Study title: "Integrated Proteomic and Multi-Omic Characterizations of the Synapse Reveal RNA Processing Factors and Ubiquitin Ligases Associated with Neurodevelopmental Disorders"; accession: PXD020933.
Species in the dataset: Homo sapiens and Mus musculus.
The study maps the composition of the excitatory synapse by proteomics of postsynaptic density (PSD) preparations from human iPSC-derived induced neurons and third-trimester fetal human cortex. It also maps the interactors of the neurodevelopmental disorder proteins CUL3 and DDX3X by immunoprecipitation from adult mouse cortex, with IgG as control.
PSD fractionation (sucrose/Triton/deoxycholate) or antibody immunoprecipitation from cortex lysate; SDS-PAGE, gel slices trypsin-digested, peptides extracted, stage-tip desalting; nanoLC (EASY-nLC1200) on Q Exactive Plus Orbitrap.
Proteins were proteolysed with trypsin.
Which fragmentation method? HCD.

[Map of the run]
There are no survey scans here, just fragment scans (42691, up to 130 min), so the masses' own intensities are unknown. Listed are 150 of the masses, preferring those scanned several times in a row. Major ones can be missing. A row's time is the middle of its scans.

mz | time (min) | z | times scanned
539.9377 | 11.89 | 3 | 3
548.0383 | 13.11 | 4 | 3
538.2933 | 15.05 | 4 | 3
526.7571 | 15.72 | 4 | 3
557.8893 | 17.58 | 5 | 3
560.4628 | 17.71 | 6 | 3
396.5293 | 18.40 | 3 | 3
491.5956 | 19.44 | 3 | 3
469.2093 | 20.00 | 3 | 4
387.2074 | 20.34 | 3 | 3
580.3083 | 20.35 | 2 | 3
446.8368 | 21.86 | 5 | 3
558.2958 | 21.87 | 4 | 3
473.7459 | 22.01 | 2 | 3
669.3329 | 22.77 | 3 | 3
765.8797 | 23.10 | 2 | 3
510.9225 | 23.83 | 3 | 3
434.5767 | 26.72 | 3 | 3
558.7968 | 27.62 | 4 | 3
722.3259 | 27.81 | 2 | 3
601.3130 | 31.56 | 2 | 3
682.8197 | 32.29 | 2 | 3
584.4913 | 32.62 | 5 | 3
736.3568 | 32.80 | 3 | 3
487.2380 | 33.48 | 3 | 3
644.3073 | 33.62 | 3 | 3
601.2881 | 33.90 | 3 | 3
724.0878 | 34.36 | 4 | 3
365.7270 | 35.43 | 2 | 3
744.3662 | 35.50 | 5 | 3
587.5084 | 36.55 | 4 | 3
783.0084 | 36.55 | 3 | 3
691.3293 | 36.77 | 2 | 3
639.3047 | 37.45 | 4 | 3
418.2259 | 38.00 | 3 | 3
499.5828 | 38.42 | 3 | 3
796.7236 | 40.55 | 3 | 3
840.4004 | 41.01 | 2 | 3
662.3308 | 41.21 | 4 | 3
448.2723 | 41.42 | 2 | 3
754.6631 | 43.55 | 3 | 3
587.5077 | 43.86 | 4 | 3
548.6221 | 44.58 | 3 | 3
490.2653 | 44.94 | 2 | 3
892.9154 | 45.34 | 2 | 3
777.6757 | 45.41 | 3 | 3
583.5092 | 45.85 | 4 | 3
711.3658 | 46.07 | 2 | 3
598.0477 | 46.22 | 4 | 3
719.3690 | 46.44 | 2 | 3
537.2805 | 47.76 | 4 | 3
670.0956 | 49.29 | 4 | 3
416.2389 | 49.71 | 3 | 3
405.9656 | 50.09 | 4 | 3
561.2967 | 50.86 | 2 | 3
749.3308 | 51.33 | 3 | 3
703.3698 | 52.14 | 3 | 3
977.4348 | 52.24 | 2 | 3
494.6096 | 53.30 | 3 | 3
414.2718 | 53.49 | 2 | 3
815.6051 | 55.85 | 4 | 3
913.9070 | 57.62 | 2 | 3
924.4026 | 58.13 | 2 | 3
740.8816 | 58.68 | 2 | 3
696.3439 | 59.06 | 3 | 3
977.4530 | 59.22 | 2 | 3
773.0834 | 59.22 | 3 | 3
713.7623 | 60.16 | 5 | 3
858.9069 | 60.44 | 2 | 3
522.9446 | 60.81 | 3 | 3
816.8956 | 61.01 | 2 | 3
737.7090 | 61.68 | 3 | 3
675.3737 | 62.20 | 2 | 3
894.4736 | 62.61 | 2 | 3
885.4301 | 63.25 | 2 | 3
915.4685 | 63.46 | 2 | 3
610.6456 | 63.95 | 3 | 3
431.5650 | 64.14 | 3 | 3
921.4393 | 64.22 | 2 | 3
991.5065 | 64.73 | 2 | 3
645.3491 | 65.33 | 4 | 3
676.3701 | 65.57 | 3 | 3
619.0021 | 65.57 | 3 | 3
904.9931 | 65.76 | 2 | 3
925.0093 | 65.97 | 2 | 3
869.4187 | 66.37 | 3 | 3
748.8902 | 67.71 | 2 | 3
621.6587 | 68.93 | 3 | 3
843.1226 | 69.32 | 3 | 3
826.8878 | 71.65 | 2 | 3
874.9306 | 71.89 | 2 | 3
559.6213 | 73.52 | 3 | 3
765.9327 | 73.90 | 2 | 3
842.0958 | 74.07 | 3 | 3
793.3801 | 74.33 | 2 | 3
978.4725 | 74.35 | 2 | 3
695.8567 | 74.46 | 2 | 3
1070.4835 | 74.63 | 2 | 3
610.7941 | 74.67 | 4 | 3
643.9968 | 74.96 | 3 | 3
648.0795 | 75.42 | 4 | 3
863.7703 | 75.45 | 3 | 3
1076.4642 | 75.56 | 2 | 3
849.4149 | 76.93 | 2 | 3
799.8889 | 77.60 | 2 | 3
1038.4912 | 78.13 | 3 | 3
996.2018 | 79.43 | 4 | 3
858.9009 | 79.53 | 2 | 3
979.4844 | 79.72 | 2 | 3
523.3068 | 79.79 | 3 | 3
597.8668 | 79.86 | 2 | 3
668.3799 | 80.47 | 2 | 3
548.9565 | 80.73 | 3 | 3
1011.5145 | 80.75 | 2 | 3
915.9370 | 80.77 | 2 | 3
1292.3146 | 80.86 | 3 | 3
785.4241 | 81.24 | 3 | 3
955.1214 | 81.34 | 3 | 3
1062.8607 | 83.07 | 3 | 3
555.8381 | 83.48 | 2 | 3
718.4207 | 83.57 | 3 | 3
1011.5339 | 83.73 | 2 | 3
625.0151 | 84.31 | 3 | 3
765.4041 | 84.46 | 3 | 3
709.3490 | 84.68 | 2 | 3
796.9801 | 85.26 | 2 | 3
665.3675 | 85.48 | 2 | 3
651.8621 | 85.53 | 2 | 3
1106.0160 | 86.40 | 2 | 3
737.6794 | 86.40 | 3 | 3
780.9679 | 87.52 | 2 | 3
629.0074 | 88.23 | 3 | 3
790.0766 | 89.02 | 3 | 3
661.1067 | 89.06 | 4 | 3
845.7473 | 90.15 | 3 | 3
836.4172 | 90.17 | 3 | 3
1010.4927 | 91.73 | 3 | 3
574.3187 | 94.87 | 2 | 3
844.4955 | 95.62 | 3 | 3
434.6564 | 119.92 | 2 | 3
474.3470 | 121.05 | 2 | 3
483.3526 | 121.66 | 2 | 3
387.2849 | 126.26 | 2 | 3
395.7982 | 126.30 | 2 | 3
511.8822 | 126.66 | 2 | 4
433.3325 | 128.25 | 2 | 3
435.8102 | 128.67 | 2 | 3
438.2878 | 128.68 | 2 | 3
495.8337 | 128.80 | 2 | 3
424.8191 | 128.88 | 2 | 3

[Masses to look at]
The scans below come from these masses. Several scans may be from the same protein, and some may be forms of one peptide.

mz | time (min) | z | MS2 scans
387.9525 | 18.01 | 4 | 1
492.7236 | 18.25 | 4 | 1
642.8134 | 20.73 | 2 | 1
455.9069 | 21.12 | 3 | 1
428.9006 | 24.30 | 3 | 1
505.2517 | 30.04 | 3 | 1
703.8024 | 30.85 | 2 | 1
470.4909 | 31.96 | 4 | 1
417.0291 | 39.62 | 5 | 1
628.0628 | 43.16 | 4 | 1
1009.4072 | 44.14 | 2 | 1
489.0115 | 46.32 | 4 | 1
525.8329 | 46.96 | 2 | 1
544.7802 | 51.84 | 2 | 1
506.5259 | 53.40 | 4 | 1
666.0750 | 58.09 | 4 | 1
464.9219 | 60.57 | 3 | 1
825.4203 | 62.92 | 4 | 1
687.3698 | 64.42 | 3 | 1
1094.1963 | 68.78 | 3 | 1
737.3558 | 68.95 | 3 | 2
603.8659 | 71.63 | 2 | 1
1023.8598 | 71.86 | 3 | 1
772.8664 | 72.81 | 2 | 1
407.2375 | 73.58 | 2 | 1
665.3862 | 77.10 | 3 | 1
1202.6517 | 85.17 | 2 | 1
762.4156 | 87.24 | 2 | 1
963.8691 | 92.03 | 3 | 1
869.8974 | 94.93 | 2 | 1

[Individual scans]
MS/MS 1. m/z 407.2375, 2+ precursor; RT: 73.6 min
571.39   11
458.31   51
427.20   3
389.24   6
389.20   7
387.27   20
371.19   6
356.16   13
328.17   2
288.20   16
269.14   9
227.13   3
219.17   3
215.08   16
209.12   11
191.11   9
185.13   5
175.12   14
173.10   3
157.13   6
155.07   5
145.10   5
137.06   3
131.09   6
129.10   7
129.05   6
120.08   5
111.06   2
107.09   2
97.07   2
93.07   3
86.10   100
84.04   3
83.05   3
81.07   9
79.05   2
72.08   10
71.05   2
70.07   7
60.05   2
Ions assigned: {"175.12": "y_1 +R", "288.20": "y_2 +I", "387.27": "y_3 +V", "458.31": "y_4 +A", "571.39": "y_5 +I", "356.16": "b_3 +C(pyrocam)VI", "427.20": "b_4 +A", "215.08": "a_2", "328.17": "a_3", "157.13": "internal IA-CO", "185.13": "internal IA", "72.08": "Imm-V", "86.10": "Imm-L/I"}
Proposed peptide: C(pyrocam)VIAVIR
Probability: 0.75
From: Inositol hexakisphosphate and diphosphoinositol-pentakisphosphate kinase 2 (PPIP5K2, O43314), if the peptide is right

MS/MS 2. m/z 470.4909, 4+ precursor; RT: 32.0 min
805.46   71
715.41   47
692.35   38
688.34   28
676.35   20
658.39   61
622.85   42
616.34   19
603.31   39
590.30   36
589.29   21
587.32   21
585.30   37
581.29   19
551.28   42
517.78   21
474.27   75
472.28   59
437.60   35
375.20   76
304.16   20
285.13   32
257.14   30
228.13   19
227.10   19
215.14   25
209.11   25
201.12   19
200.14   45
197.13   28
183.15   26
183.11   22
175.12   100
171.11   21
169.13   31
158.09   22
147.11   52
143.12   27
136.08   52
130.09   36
Ions assigned: {"175.12": "y_1 +R", "304.16": "y_2 +E", "375.20": "y_3 +A", "474.27": "y_4 +V", "603.31": "y_5 +E", "688.34": "b_7", "590.30": "b_11 2+", "158.09": "y_1-NH3", "585.30": "y_5-H2O", "581.29": "b_11-H2O 2+"}
Proposed peptide: SKGC(cam)GVVKFESPEVAER
Probability: 0.90
From: Heterogeneous nuclear ribonucleoprotein M (HNRNPM, P52272)

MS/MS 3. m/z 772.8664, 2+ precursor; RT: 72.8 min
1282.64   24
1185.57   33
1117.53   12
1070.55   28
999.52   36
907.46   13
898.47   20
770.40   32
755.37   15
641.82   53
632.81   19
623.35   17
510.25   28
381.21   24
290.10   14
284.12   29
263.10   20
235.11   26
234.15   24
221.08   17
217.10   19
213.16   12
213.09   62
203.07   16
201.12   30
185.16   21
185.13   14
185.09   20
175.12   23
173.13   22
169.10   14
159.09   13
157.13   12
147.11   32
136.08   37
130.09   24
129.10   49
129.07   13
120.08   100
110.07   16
Ions assigned: {"147.11": "y_1 +K", "234.15": "y_2 +S", "381.21": "y_3 +F", "510.25": "y_4 +E", "623.35": "y_5 +I", "770.40": "y_6 +F", "898.47": "y_7 +Q", "999.52": "y_8 +T", "1070.55": "y_9 +A", "1185.57": "y_10 +D", "1282.64": "y_11 +P", "641.82": "y_11 2+", "263.10": "b_2 +FD", "129.10": "y_1-H2O", "130.09": "y_1-NH3", "632.81": "y_11-H2O 2+", "235.11": "a_2", "185.09": "internal DP-CO", "213.09": "internal DP", "284.12": "internal PDA", "120.08": "Imm-F"}
Proposed peptide: FDPDATQFIEFSK
Probability: 0.99
From: Sodium channel protein type 3 subunit alpha (SCN3A, Q9NY46) (or a close relative)

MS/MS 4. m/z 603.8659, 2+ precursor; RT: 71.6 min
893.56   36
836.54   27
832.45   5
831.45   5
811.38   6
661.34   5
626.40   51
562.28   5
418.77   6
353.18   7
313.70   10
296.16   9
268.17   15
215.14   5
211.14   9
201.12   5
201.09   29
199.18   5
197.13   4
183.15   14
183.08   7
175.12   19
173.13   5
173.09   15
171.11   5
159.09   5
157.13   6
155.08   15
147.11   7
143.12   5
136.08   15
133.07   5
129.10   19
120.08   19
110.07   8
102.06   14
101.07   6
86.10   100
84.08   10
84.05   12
Ions assigned: {"175.12": "y_1 +R", "626.40": "y_5", "313.70": "y_5 2+", "836.54": "y_7 +PL", "418.77": "y_7 2+", "893.56": "y_8 +G", "201.09": "b_2 +EA", "183.08": "b_2-H2O", "296.16": "b_3-H2O", "353.18": "b_4-H2O", "102.06": "a_1", "173.09": "a_2", "143.12": "internal LG-CO", "155.08": "internal GP", "171.11": "internal LG", "183.15": "internal PL-CO", "211.14": "internal PL", "268.17": "internal LGP", "84.05": "Imm-E-H2O", "86.10": "Imm-L/I", "101.07": "Imm-Q"}
Proposed peptide: EALGPLPQLLR
Probability: 0.99
From: Cadherin EGF LAG seven-pass G-type receptor 3 (CELSR3, Q9NYQ7)

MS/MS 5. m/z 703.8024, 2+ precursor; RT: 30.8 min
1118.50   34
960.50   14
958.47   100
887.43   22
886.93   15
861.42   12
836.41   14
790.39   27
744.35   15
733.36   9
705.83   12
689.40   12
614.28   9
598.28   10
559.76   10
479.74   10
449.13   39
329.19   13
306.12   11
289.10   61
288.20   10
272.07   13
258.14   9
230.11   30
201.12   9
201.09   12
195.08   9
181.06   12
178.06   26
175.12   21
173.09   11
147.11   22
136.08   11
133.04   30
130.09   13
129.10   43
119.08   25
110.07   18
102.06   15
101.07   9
Ions assigned: {"175.12": "y_1 +R", "329.19": "y_3 +GP", "733.36": "y_7", "790.39": "y_8 +G", "861.42": "y_9 +A", "958.47": "y_10 +P", "479.74": "y_10 2+", "1118.50": "y_11 +C(cam)", "559.76": "y_11 2+", "289.10": "b_2 +C(cam)Q", "449.13": "b_3 +C(cam)", "272.07": "b_2-NH3", "133.04": "a_1", "101.07": "Imm-Q", "102.06": "Imm-E"}
Proposed peptide: C(cam)QC(cam)PAGGAFEGPR
Probability: 0.99
From: Cadherin EGF LAG seven-pass G-type receptor 3 (CELSR3, Q9NYQ7)

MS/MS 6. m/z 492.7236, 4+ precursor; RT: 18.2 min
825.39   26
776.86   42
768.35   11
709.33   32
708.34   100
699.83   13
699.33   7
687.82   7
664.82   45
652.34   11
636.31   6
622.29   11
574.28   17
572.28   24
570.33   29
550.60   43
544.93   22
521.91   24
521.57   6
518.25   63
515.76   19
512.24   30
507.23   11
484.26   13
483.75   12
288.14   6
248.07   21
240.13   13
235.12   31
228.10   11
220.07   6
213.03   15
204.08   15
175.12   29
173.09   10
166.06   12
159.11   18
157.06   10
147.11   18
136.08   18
Ions assigned: {"175.12": "y_1 +R", "570.33": "y_6", "572.28": "y_10 2+", "636.31": "y_11 2+ +Q", "664.82": "y_12 2+ +G", "708.34": "y_13 2+ +S", "776.86": "y_14 2+ +H", "518.25": "y_14 3+", "825.39": "y_15 2+ +P", "550.60": "y_15 3+", "574.28": "y_16 3+ +A", "248.07": "b_2 +SC(cam)", "483.75": "y_9-NH3 2+", "699.33": "y_13-H2O 2+", "768.35": "y_14-NH3 2+", "220.07": "a_2", "235.12": "internal PH", "507.23": "internal PHSGQ"}
Proposed peptide: SC(cam)APHSGQC(cam)PC(cam)RPGALGR
Probability: 0.99
From: Cadherin EGF LAG seven-pass G-type receptor 3 (CELSR3, Q9NYQ7)

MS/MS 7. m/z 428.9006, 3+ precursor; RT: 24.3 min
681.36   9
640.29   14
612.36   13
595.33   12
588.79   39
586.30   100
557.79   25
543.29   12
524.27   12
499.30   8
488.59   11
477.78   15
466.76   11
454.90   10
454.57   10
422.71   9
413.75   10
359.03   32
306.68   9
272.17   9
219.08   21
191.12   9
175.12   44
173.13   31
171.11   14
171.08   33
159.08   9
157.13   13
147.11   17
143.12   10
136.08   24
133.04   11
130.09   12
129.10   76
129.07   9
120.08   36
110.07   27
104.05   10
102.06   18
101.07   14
Ions assigned: {"175.12": "y_1 +R", "272.17": "y_2 +P", "612.36": "y_5 +PSR", "306.68": "y_5 2+", "413.75": "y_7 2+ +TL", "477.78": "y_8 2+ +Q", "557.79": "y_9 2+ +C(cam)", "586.30": "y_10 2+ +G", "171.11": "b_2 +IG", "595.33": "y_5-NH3", "143.12": "a_2", "101.07": "Imm-Q", "133.04": "Imm-C(cam)"}
Proposed peptide: IGC(cam)QTLPSRPR
Probability: 0.99
From: Isoform 2 of Protein TANC2 (TANC2, Q9HCD6-2) (or a close relative)

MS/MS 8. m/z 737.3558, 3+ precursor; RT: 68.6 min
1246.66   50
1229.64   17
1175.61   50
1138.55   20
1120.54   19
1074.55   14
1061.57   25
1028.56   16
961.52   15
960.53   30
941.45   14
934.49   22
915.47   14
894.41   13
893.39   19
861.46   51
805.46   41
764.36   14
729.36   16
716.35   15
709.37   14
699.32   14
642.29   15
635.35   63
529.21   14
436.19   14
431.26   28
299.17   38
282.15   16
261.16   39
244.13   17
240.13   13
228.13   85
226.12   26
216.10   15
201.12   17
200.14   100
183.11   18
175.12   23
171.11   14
Ions assigned: {"261.16": "y_2 +NK", "431.26": "y_4 +GI", "635.35": "y_6 +GF", "805.46": "y_8 +GI", "934.49": "y_9 +E", "1138.55": "y_11 +GM(ox)", "699.32": "y_14 2+ +AGM", "171.11": "b_2 +GI", "228.13": "b_3 +G", "716.35": "b_8", "941.45": "b_11 +PAG", "244.13": "y_2-NH3", "1074.55": "y_11-CH4SO", "1120.54": "y_11-H2O", "529.21": "b_6-NH3", "642.29": "b_7-NH3", "200.14": "a_3", "226.12": "internal GPA"}
Proposed peptide: GIGM(ox)GNIGPAGMGM(ox)EGIGFGINK
Probability: 0.50
Runners-up: GIGM(ox)GNLGPAGMGM(ox)EGIGFGINK (confidence 0.50)
The sequence fits with Ile and with Leu.
From: Heterogeneous nuclear ribonucleoprotein M (HNRNPM, P52272)
Probably mixed in: NLANTVTEEILEK [z=2] - b_3 299.17, y_7 861.46, y_8 960.53, y_9 1061.57, y_10 1175.61, y_11 1246.66

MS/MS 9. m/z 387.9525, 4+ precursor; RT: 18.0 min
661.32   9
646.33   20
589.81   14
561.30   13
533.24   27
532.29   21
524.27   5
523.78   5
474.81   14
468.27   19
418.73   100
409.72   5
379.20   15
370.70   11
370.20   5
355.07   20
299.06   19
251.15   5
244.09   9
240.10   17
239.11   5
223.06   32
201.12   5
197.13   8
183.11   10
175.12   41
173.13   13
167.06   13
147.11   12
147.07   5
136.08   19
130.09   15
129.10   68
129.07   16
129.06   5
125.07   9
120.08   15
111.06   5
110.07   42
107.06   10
Ions assigned: {"175.12": "y_1 +R", "370.20": "y_6 2+", "418.73": "y_7 2+ +P", "468.27": "y_8 2+ +V", "532.29": "y_9 2+ +Q", "589.81": "y_10 2+ +D", "646.33": "y_11 2+ +L", "409.72": "y_7-H2O 2+", "523.78": "y_9-NH3 2+", "240.10": "b_2-H2O", "197.13": "internal VP", "244.09": "internal DQ", "110.07": "Imm-H", "524.27": "y_9-NH3 2+ 13C"}
Proposed peptide: EQLDQVPSRHPSR
Probability: 0.99
From: Cadherin EGF LAG seven-pass G-type receptor 3 (CELSR3, Q9NYQ7)

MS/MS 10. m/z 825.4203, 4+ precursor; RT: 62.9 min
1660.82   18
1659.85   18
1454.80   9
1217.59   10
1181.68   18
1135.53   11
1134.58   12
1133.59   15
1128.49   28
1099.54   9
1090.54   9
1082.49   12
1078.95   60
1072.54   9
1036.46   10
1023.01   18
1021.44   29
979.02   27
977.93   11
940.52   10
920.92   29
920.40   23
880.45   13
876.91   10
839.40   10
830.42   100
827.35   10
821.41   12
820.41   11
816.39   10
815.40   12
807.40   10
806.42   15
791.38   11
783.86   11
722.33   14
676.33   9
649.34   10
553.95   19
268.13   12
Ions assigned: {"1133.59": "y_9", "1659.85": "y_15", "830.42": "y_15 2+", "553.95": "y_15 3+", "979.02": "y_18 2+ +PTV", "821.41": "y_15-H2O 2+", "1036.46": "b_10-H2O", "1135.53": "b_11-H2O", "820.41": "prec-NH3 4+"}
Proposed peptide: LTYSTGESNTVVSPTVPGGLSDGQWHTVHLR picked at isotope +3
Probability: 0.60
From: Cadherin EGF LAG seven-pass G-type receptor 3 (CELSR3, Q9NYQ7), if the peptide is right

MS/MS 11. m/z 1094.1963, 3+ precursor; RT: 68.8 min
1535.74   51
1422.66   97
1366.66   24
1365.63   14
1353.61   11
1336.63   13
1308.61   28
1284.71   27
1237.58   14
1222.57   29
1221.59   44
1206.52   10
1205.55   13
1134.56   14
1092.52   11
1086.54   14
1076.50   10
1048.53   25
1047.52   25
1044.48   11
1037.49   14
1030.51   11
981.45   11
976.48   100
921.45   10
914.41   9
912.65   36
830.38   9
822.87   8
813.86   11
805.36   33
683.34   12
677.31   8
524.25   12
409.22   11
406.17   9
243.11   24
Ions assigned: {"409.22": "y_3 +YAR", "524.25": "y_4 +D", "976.48": "y_8", "1047.52": "y_9 +A", "1134.56": "y_10 +S", "1221.59": "y_11 +S", "1308.61": "y_12 +S", "1365.63": "y_13 +G", "1422.66": "y_14 +G", "1535.74": "y_15 +L", "243.11": "b_2 +QN", "1222.57": "b_12", "822.87": "b_16 2+", "1030.51": "y_9-NH3", "1205.55": "b_12-NH3", "813.86": "b_16-H2O 2+"}
Proposed peptide: QNPTVGSHC(cam)AGLFSTSVLGGSSSAPNLQDYAR picked at isotope +2
Probability: 0.90
From: Inositol hexakisphosphate and diphosphoinositol-pentakisphosphate kinase 2 (PPIP5K2, O43314)

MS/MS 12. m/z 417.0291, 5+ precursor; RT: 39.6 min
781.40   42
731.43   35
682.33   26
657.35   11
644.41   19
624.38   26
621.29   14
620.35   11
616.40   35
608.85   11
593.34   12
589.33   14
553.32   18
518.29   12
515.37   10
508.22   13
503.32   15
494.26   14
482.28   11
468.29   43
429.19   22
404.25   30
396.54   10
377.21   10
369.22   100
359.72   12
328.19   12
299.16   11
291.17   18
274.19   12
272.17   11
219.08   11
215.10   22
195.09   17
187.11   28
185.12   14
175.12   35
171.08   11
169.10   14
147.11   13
Ions assigned: {"147.11": "y_1 +K", "515.37": "y_4 +LVR", "644.41": "y_5 +E", "553.32": "y_9 2+", "608.85": "y_10-NH3 2+"}
Proposed peptide: LGHPDTLNQGEFKELVRK
Probability: 0.60
From: Protein S100-A9 (S100A9, P06702), if the peptide is right
Probably mixed in: GSHFPVGVVPPR [z=3] - y_1 175.12, y_2 272.17, y_3 369.22, b_4 429.19, y_4 468.29, y_6 624.38, b_7 682.33, b_8 781.40

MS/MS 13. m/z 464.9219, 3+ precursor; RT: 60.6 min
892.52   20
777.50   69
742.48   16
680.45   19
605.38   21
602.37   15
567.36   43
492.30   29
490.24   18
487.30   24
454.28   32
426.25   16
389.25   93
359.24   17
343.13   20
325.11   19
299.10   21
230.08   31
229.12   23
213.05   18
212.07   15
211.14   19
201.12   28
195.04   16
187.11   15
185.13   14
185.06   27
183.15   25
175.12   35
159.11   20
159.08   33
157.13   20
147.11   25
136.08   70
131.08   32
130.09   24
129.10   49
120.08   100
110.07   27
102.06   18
Ions assigned: {"147.11": "y_1 +K", "159.11": "y_3 2+ +GL", "454.28": "y_4 +H", "567.36": "y_5 +I", "680.45": "y_6 +I", "777.50": "y_7 +P", "389.25": "y_7 2+", "892.52": "y_8 +D", "230.08": "b_2 +DN", "129.10": "y_1-H2O", "130.09": "y_1-NH3", "212.07": "b_2-H2O", "213.05": "b_2-NH3", "299.10": "b_3-H2O", "110.07": "Imm-H"}
Proposed peptide: DNSALDPIIHGLK
Probability: 0.99
From: Receptor-type tyrosine-protein phosphatase gamma (PTPRG, P23470)

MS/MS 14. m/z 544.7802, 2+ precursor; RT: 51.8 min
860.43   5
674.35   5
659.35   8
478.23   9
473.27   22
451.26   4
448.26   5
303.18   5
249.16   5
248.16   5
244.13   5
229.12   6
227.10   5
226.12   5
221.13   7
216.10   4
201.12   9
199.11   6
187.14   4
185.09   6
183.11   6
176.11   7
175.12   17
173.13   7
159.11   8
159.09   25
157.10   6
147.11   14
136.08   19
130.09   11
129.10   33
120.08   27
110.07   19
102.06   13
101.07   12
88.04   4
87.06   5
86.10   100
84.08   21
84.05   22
Ions assigned: {"147.11": "y_1 +K", "248.16": "y_2 +T", "473.27": "y_4 +PQ", "659.35": "y_5 +W", "244.13": "b_3 +SGV", "129.10": "y_1-H2O", "130.09": "y_1-NH3", "226.12": "b_3-H2O", "84.05": "Imm-Q-NH3", "84.08": "Imm-K-NH3", "101.07": "Imm-Q", "159.09": "Imm-W"}
Proposed peptide: SGVWWPQTK
Probability: 0.99
From: Cadherin EGF LAG seven-pass G-type receptor 3 (CELSR3, Q9NYQ7)

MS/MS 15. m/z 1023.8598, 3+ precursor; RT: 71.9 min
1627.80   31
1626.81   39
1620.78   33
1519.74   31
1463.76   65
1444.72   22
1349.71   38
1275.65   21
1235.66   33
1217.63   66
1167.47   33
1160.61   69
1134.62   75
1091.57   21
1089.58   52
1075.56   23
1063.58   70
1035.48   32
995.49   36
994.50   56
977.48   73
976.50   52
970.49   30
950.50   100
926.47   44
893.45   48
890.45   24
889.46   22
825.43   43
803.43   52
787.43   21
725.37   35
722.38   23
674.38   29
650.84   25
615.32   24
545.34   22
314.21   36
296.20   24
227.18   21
Ions assigned: {"545.34": "y_5", "674.38": "y_6 +E", "803.43": "y_7 +E", "950.50": "y_8 +F", "1063.58": "y_9 +L", "1134.62": "y_10 +A", "1235.66": "y_11 +T", "1349.71": "y_12 +N", "1463.76": "y_13 +N", "1626.81": "y_14 +Y", "926.47": "y_17 2+ +PGA", "725.37": "b_7", "893.45": "b_9 +PA", "1160.61": "b_12 +PGL", "1217.63": "b_13 +G", "994.50": "b_21-H2O 2+", "227.18": "internal LI"}
Proposed peptide: AAPEEARPAPGLGPGAYNNTALFEESGLIR picked at isotope +1
Probability: 0.90
From: Cadherin EGF LAG seven-pass G-type receptor 3 (CELSR3, Q9NYQ7)

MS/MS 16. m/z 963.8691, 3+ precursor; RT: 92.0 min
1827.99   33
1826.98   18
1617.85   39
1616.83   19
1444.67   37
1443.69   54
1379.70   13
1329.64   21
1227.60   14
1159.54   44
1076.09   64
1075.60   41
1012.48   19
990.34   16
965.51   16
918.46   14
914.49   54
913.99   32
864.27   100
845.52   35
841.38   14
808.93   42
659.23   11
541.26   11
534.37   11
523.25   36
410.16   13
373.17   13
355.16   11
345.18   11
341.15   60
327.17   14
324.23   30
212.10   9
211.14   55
Ions assigned: {"845.52": "y_7", "1616.83": "y_14", "808.93": "y_14 2+", "1826.98": "y_16 +PI", "913.99": "y_16 2+", "1075.60": "y_19 2+ +PII", "914.49": "y_16 2+ 13C", "1076.09": "y_19 2+ 13C", "1827.99": "y_16 13C"}
Proposed peptide: VVPNESIPIIPIPDDMEAIPVKQFVK picked at isotope +1
Probability: 0.60
From: Receptor-type tyrosine-protein phosphatase gamma (PTPRG, P23470), if the peptide is right

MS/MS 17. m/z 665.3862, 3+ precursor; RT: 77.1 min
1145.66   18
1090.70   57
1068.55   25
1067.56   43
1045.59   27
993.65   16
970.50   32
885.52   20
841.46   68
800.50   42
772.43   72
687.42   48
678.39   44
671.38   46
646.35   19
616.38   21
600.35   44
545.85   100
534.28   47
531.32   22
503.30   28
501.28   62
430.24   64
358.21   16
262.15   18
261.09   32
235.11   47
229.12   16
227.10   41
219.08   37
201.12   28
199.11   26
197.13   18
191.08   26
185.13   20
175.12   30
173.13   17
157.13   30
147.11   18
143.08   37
Ions assigned: {"147.11": "y_1 +K", "358.21": "y_3 +PN", "993.65": "y_9", "1090.70": "y_10 +P", "545.85": "y_10 2+", "201.12": "b_2 +LS", "173.13": "a_2"}
Proposed peptide: LSDFAAALDPPLLIAKPNK
Probability: 0.90
From: Sodium channel protein type 3 subunit alpha (SCN3A, Q9NY46) (or a close relative)

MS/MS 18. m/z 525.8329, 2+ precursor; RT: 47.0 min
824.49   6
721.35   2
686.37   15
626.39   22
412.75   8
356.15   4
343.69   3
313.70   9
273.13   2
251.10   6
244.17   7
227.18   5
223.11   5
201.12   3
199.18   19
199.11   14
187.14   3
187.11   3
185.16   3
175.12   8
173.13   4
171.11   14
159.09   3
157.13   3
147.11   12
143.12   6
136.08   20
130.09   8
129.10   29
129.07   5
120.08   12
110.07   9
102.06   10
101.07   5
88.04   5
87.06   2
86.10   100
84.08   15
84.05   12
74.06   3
Ions assigned: {"147.11": "y_1 +K", "626.39": "y_6", "313.70": "y_6 2+", "824.49": "y_8 +PT", "412.75": "y_8 2+", "227.18": "b_2 +IL", "129.10": "y_1-H2O", "130.09": "y_1-NH3", "199.18": "a_2", "171.11": "internal PT-CO", "199.11": "internal PT", "74.06": "Imm-T", "84.08": "Imm-K-NH3", "86.10": "Imm-L/I"}
Proposed peptide: ILPTPPATLK
Probability: 0.90
From: Inositol hexakisphosphate and diphosphoinositol-pentakisphosphate kinase 2 (PPIP5K2, O43314)

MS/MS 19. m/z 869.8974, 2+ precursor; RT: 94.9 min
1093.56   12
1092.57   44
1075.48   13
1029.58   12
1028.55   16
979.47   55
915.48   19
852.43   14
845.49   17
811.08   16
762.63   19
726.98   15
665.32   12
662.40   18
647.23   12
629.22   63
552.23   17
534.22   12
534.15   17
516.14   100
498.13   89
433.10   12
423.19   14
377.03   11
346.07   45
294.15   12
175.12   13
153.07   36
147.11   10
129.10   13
Ions assigned: {"147.11": "y_1 +K", "294.15": "y_2 +M(ox)", "423.19": "y_3 +E", "552.23": "y_4 +E", "665.32": "y_5 +L", "979.47": "y_8 +SNL", "1092.57": "y_9 +L", "346.07": "b_3 +C(pyrocam)SD", "433.10": "b_4 +S", "534.15": "b_5 +T", "647.23": "b_6 +L", "129.10": "y_1-H2O", "534.22": "y_4-H2O", "915.48": "y_8-CH4SO", "516.14": "b_5-H2O", "629.22": "b_6-H2O"}
Proposed peptide: C(pyrocam)SDSTLLSNLLEEM(ox)K
Probability: 0.70
From: AP-3 complex subunit delta-1 (AP3D1, O14617), if the peptide is right

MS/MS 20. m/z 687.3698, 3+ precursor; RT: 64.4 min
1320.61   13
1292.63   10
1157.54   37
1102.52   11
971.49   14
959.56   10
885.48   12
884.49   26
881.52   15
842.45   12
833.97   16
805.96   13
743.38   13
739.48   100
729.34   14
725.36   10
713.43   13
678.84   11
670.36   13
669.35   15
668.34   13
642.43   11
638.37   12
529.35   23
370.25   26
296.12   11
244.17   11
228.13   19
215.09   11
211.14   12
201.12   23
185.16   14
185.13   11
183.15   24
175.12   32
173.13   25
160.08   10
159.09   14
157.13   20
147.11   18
Ions assigned: {"175.12": "y_1 +R", "529.35": "y_4 +LQL", "642.43": "y_5 +I", "739.48": "y_6 +P", "370.25": "y_6 2+", "959.56": "y_8 +GY", "743.38": "b_6", "842.45": "b_7 +V", "971.49": "b_8 +E", "1157.54": "b_10 +EG", "1320.61": "b_11 +Y", "725.36": "b_6-H2O", "183.15": "internal PI-CO", "211.14": "internal PI"}
Proposed peptide: ETLRENVEEGYPILQLR picked at isotope +1
Probability: 0.99
From: Cadherin EGF LAG seven-pass G-type receptor 3 (CELSR3, Q9NYQ7)

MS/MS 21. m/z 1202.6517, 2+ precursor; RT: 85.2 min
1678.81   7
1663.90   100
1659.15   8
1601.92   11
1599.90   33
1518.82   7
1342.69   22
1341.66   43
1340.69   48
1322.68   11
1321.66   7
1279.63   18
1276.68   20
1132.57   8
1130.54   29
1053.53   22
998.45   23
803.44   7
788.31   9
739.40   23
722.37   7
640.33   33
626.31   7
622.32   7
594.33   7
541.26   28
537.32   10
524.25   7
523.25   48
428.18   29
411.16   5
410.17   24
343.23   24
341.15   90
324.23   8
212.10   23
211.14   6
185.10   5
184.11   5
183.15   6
Ions assigned: {"343.23": "y_3 +PVK", "803.44": "y_7", "1130.54": "y_10 +PDD", "622.32": "y_11 2+ +I", "1340.69": "y_12 +P", "1663.90": "y_15 +PII", "626.31": "b_6", "739.40": "b_7 +I", "1276.68": "y_12-CH4SO", "1322.68": "y_12-H2O", "1599.90": "y_15-CH4SO", "722.37": "b_7-NH3", "324.23": "internal IPI", "341.15": "internal PNE", "428.18": "internal PNES", "541.26": "internal PNESI"}
Proposed peptide: VVPNESIPIIPIPDDM(ox)EAIPVK picked at isotope +2
Probability: 0.90
From: Receptor-type tyrosine-protein phosphatase gamma (PTPRG, P23470)

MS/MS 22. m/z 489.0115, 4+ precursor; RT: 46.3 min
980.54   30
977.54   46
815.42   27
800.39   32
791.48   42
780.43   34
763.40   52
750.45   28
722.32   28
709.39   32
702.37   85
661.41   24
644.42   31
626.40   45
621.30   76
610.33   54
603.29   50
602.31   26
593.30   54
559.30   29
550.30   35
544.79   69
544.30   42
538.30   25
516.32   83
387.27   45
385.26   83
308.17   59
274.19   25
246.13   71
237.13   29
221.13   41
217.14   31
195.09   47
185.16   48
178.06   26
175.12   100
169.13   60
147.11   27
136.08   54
Ions assigned: {"175.12": "y_1 +R", "274.19": "y_2 +V", "387.27": "y_3 +L", "516.32": "y_4 +E", "644.42": "y_5 +K", "791.48": "y_6 +F", "977.54": "y_8 +GE", "610.33": "y_10 2+ +NQ", "308.17": "b_3 +LGH", "621.30": "b_6 +PDT", "626.40": "y_5-H2O", "544.30": "y_9-H2O 2+", "544.79": "y_9-NH3 2+", "603.29": "b_6-H2O", "593.30": "a_6", "195.09": "internal GH"}
Proposed peptide: LGHPDTLNQGEFKELVR
Probability: 0.99
From: Protein S100-A9 (S100A9, P06702)

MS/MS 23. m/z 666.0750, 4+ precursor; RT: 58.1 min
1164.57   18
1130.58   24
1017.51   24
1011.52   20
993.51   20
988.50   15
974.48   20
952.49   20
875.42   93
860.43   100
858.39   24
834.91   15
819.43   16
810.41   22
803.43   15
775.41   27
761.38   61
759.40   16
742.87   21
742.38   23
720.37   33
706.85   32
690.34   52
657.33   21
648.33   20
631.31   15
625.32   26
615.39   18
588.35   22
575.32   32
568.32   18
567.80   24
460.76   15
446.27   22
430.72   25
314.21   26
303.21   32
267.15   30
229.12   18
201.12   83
Ions assigned: -
Proposed peptide: unassigned

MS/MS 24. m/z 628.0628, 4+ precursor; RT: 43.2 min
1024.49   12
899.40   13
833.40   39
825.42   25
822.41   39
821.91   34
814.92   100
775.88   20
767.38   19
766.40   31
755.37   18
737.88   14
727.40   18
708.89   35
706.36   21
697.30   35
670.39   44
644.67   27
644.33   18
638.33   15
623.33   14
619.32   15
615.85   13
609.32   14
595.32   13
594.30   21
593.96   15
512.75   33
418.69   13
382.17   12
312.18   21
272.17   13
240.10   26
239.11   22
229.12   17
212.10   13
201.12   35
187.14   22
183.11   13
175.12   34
Ions assigned: {"175.12": "y_1 +R", "615.85": "y_11 2+", "708.89": "y_13 2+ +GE", "766.40": "y_14 2+ +D", "814.92": "y_15 2+ +P", "697.30": "b_6"}
Proposed peptide: TAC(cam)HLNPSPDGEAYTLASRPPVR
Probability: 0.90
From: Glutamate receptor ionotropic, delta-1 (GRID1, Q9ULK0)

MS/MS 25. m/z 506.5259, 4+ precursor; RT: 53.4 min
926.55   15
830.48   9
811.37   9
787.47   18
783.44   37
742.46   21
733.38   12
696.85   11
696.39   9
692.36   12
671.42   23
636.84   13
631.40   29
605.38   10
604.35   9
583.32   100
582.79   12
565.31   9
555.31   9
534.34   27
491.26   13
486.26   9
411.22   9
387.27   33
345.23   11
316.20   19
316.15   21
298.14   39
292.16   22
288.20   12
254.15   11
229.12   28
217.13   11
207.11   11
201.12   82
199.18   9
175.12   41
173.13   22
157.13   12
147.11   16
Ions assigned: {"175.12": "y_1 +R", "288.20": "y_2 +L", "387.27": "y_3 +V", "534.34": "y_4 +F", "631.40": "y_5 +P", "316.20": "y_5 2+", "582.79": "b_10 2+", "696.85": "b_12 2+ +LD"}
Proposed peptide: GVVHHEKETFLDPFVLR
Probability: 0.90
From: Receptor-type tyrosine-protein phosphatase gamma (PTPRG, P23470)

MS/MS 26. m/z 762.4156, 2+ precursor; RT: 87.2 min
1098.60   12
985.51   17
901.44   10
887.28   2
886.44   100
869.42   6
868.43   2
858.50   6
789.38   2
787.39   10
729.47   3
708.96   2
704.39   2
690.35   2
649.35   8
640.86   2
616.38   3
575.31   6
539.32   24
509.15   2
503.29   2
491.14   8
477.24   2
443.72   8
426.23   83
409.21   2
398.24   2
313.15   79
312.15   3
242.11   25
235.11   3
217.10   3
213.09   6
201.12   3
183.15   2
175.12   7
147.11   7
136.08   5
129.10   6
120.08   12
Ions assigned: {"175.12": "y_1 +R", "886.44": "y_8", "443.72": "y_8 2+", "985.51": "y_9 +V", "1098.60": "y_10 +L", "242.11": "b_2 +(ac)-AQ", "313.15": "b_3 +A", "426.23": "b_4 +L", "539.32": "b_5 +L", "868.43": "y_8-H2O", "869.42": "y_8-NH3", "398.24": "a_4", "217.10": "internal SF-H2O", "235.11": "internal SF", "120.08": "Imm-F"}
Proposed peptide: (ac)-AQALLVPPGPESFR
Probability: 0.99
From: Sodium channel protein type 3 subunit alpha (SCN3A, Q9NY46)

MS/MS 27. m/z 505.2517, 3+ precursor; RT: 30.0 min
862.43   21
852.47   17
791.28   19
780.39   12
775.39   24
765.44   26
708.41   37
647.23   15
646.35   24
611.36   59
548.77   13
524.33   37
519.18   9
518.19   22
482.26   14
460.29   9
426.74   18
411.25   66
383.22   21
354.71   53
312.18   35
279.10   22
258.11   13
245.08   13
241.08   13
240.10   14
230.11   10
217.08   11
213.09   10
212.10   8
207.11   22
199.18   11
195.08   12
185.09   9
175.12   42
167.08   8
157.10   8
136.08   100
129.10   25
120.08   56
Ions assigned: {"175.12": "y_1 +R", "312.18": "y_2 +H", "411.25": "y_3 +V", "524.33": "y_4 +I", "258.11": "b_2 +QE", "240.10": "b_2-H2O", "241.08": "b_2-NH3", "518.19": "b_4-H2O", "647.23": "b_5-H2O", "230.11": "a_2", "136.08": "Imm-Y"}
Proposed peptide: QEYDEAGPPIVHR picked at isotope +3
Probability: 0.90
From: Beta-actin-like protein 2 (ACTBL2, Q562R1)

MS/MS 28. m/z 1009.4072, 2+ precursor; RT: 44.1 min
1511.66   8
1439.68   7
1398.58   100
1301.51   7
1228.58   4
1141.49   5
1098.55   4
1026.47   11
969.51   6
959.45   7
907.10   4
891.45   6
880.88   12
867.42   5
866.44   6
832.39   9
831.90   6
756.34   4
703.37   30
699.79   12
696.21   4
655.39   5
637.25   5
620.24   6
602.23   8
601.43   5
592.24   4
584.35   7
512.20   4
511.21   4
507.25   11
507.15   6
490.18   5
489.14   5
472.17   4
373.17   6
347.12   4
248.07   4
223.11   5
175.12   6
Ions assigned: {"175.12": "y_1 +R", "507.25": "y_5", "703.37": "y_7 +PV", "866.44": "y_8 +Y", "1026.47": "y_9 +C(cam)", "1141.49": "y_10 +D", "1398.58": "y_12 +PC(cam)", "699.79": "y_12 2+", "1511.66": "y_13 +L", "756.34": "y_13 2+", "347.12": "b_4", "507.15": "b_5 +C(cam)", "620.24": "b_6 +L", "489.14": "b_5-H2O", "602.23": "b_6-H2O", "592.24": "a_6", "248.07": "internal SC(cam)", "696.21": "internal PC(cam)DC(cam)Y"}
Proposed peptide: GSDSC(cam)LPC(cam)DC(cam)YPVGSTSR
Probability: 0.99
From: Cadherin EGF LAG seven-pass G-type receptor 3 (CELSR3, Q9NYQ7)

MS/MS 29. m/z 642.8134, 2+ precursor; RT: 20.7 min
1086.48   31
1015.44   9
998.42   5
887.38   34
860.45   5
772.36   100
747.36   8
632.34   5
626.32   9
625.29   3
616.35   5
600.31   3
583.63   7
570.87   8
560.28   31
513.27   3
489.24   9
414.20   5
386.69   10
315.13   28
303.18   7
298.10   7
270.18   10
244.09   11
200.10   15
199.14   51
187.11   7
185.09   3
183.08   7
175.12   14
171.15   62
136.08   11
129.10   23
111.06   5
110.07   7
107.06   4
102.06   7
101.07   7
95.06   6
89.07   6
Ions assigned: {"175.12": "y_1 +R", "303.18": "y_3 +AG", "489.24": "y_5 +GE", "560.28": "y_6 +A", "772.36": "y_8 +PD", "386.69": "y_8 2+", "887.38": "y_9 +D", "1015.44": "y_10 +Q", "1086.48": "y_11 +A", "199.14": "b_2 +VV", "270.18": "b_3 +A", "513.27": "b_5 +QD", "998.42": "y_10-NH3", "171.15": "a_2", "200.10": "internal AQ", "244.09": "internal QD", "315.13": "internal AQD", "414.20": "internal VAQD", "101.07": "Imm-Q", "102.06": "Imm-E"}
Proposed peptide: VVAQDPDAGEAGR
Probability: 0.99
From: Cadherin EGF LAG seven-pass G-type receptor 3 (CELSR3, Q9NYQ7)

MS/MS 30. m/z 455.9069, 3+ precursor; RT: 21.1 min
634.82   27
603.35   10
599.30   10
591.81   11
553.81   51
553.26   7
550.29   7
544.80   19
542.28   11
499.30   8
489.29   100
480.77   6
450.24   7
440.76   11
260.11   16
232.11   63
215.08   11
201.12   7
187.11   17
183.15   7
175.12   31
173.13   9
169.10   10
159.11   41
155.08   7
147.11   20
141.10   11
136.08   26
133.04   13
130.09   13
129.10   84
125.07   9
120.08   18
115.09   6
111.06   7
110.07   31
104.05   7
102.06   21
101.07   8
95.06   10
Ions assigned: {"175.12": "y_1 +R", "499.30": "y_4 +PQV", "440.76": "y_8 2+", "489.29": "y_9 2+ +P", "553.81": "y_10 2+ +E", "603.35": "y_11 2+ +V", "260.11": "b_2 +C(cam)V", "480.77": "y_9-NH3 2+", "544.80": "y_10-H2O 2+", "133.04": "a_1", "232.11": "a_2", "141.10": "internal PA-CO", "155.08": "internal PG", "169.10": "internal PA", "101.07": "Imm-Q", "102.06": "Imm-E"}
Proposed peptide: C(cam)VEPGPARPQVR
Probability: 0.99
From: LON peptidase N-terminal domain and RING finger protein 2 (LONRF2, Q1L5Z9)

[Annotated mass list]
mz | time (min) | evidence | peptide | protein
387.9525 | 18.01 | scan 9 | EQLDQVPSRHPSR | CELSR3
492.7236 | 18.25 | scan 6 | SC(cam)APHSGQC(cam)PC(cam)RPGALGR | CELSR3
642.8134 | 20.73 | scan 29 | VVAQDPDAGEAGR | CELSR3
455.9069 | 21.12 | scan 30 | C(cam)VEPGPARPQVR | LONRF2
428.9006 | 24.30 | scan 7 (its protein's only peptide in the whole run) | IGC(cam)QTLPSRPR | TANC2 (or a close relative) (rests on one peptide)
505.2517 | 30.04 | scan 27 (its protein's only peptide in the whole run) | QEYDEAGPPIVHR picked at isotope +3 | ACTBL2 (rests on one peptide)
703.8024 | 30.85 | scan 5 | C(cam)QC(cam)PAGGAFEGPR | CELSR3
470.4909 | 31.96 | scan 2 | SKGC(cam)GVVKFESPEVAER | HNRNPM
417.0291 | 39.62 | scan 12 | LGHPDTLNQGEFKELVRK (uncertain) | S100A9, if the peptide is right
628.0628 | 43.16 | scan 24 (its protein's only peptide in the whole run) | TAC(cam)HLNPSPDGEAYTLASRPPVR | GRID1 (rests on one peptide)
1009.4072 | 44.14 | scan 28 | GSDSC(cam)LPC(cam)DC(cam)YPVGSTSR | CELSR3
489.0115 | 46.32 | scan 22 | LGHPDTLNQGEFKELVR | S100A9
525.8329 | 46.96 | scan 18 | ILPTPPATLK | PPIP5K2
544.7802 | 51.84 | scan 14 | SGVWWPQTK | CELSR3
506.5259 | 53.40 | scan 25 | GVVHHEKETFLDPFVLR | PTPRG
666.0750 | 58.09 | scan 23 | unknown | -
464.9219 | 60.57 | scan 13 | DNSALDPIIHGLK | PTPRG
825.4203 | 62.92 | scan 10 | LTYSTGESNTVVSPTVPGGLSDGQWHTVHLR picked at isotope +3 (uncertain) | CELSR3, if the peptide is right
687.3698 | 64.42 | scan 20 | ETLRENVEEGYPILQLR picked at isotope +1 | CELSR3
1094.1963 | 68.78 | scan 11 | QNPTVGSHC(cam)AGLFSTSVLGGSSSAPNLQDYAR picked at isotope +2 | PPIP5K2
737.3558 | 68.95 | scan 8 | GIGM(ox)GNIGPAGMGM(ox)EGIGFGINK (I or L uncertain) | HNRNPM
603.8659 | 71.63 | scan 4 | EALGPLPQLLR | CELSR3
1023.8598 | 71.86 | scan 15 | AAPEEARPAPGLGPGAYNNTALFEESGLIR picked at isotope +1 | CELSR3
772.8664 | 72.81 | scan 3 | FDPDATQFIEFSK | SCN3A (or a close relative)
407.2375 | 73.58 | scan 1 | C(pyrocam)VIAVIR (uncertain) | PPIP5K2, if the peptide is right
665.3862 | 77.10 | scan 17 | LSDFAAALDPPLLIAKPNK | SCN3A (or a close relative)
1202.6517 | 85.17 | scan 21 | VVPNESIPIIPIPDDM(ox)EAIPVK picked at isotope +2 | PTPRG
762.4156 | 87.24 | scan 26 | (ac)-AQALLVPPGPESFR | SCN3A
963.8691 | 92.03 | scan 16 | VVPNESIPIIPIPDDMEAIPVKQFVK picked at isotope +1 (uncertain) | PTPRG, if the peptide is right
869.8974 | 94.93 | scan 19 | C(pyrocam)SDSTLLSNLLEEM(ox)K (uncertain) | AP3D1, if the peptide is right

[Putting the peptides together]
- Scans 2 and 8: 2 peptides of Heterogeneous nuclear ribonucleoprotein M (HNRNPM, P52272). These scans cover residues 323-345 and 691-707 of its 730 residues.
- Scans 3, 17 and 26: 3 peptides of Sodium channel protein type 3 subunit alpha (SCN3A, Q9NY46). These scans cover residues 2-15 and 1800-1831 of its 2000 residues. 2 of the peptides could also come from a close relative.
- Scans 4, 5, 6, 9, 14, 15, 20, 28 and 29: 9 peptides of Cadherin EGF LAG seven-pass G-type receptor 3 (CELSR3, Q9NYQ7). These scans cover residues 347-359, 440-456, 1500-1512, 2070-2105, 2135-2143, 2791-2820 and 3202-3225 of its 3312 residues. Scan 10 may belong here too.
- Scans 11 and 18: 2 peptides of Inositol hexakisphosphate and diphosphoinositol-pentakisphosphate kinase 2 (PPIP5K2, O43314). These scans cover residues 1052-1083 and 1189-1198 of its 1243 residues. Scan 1 may belong here too.
- Scans 13, 21 and 25: 3 peptides of Receptor-type tyrosine-protein phosphatase gamma (PTPRG, P23470). These scans cover residues 210-239 and 810-831 of its 1445 residues. Scan 16 may belong here too.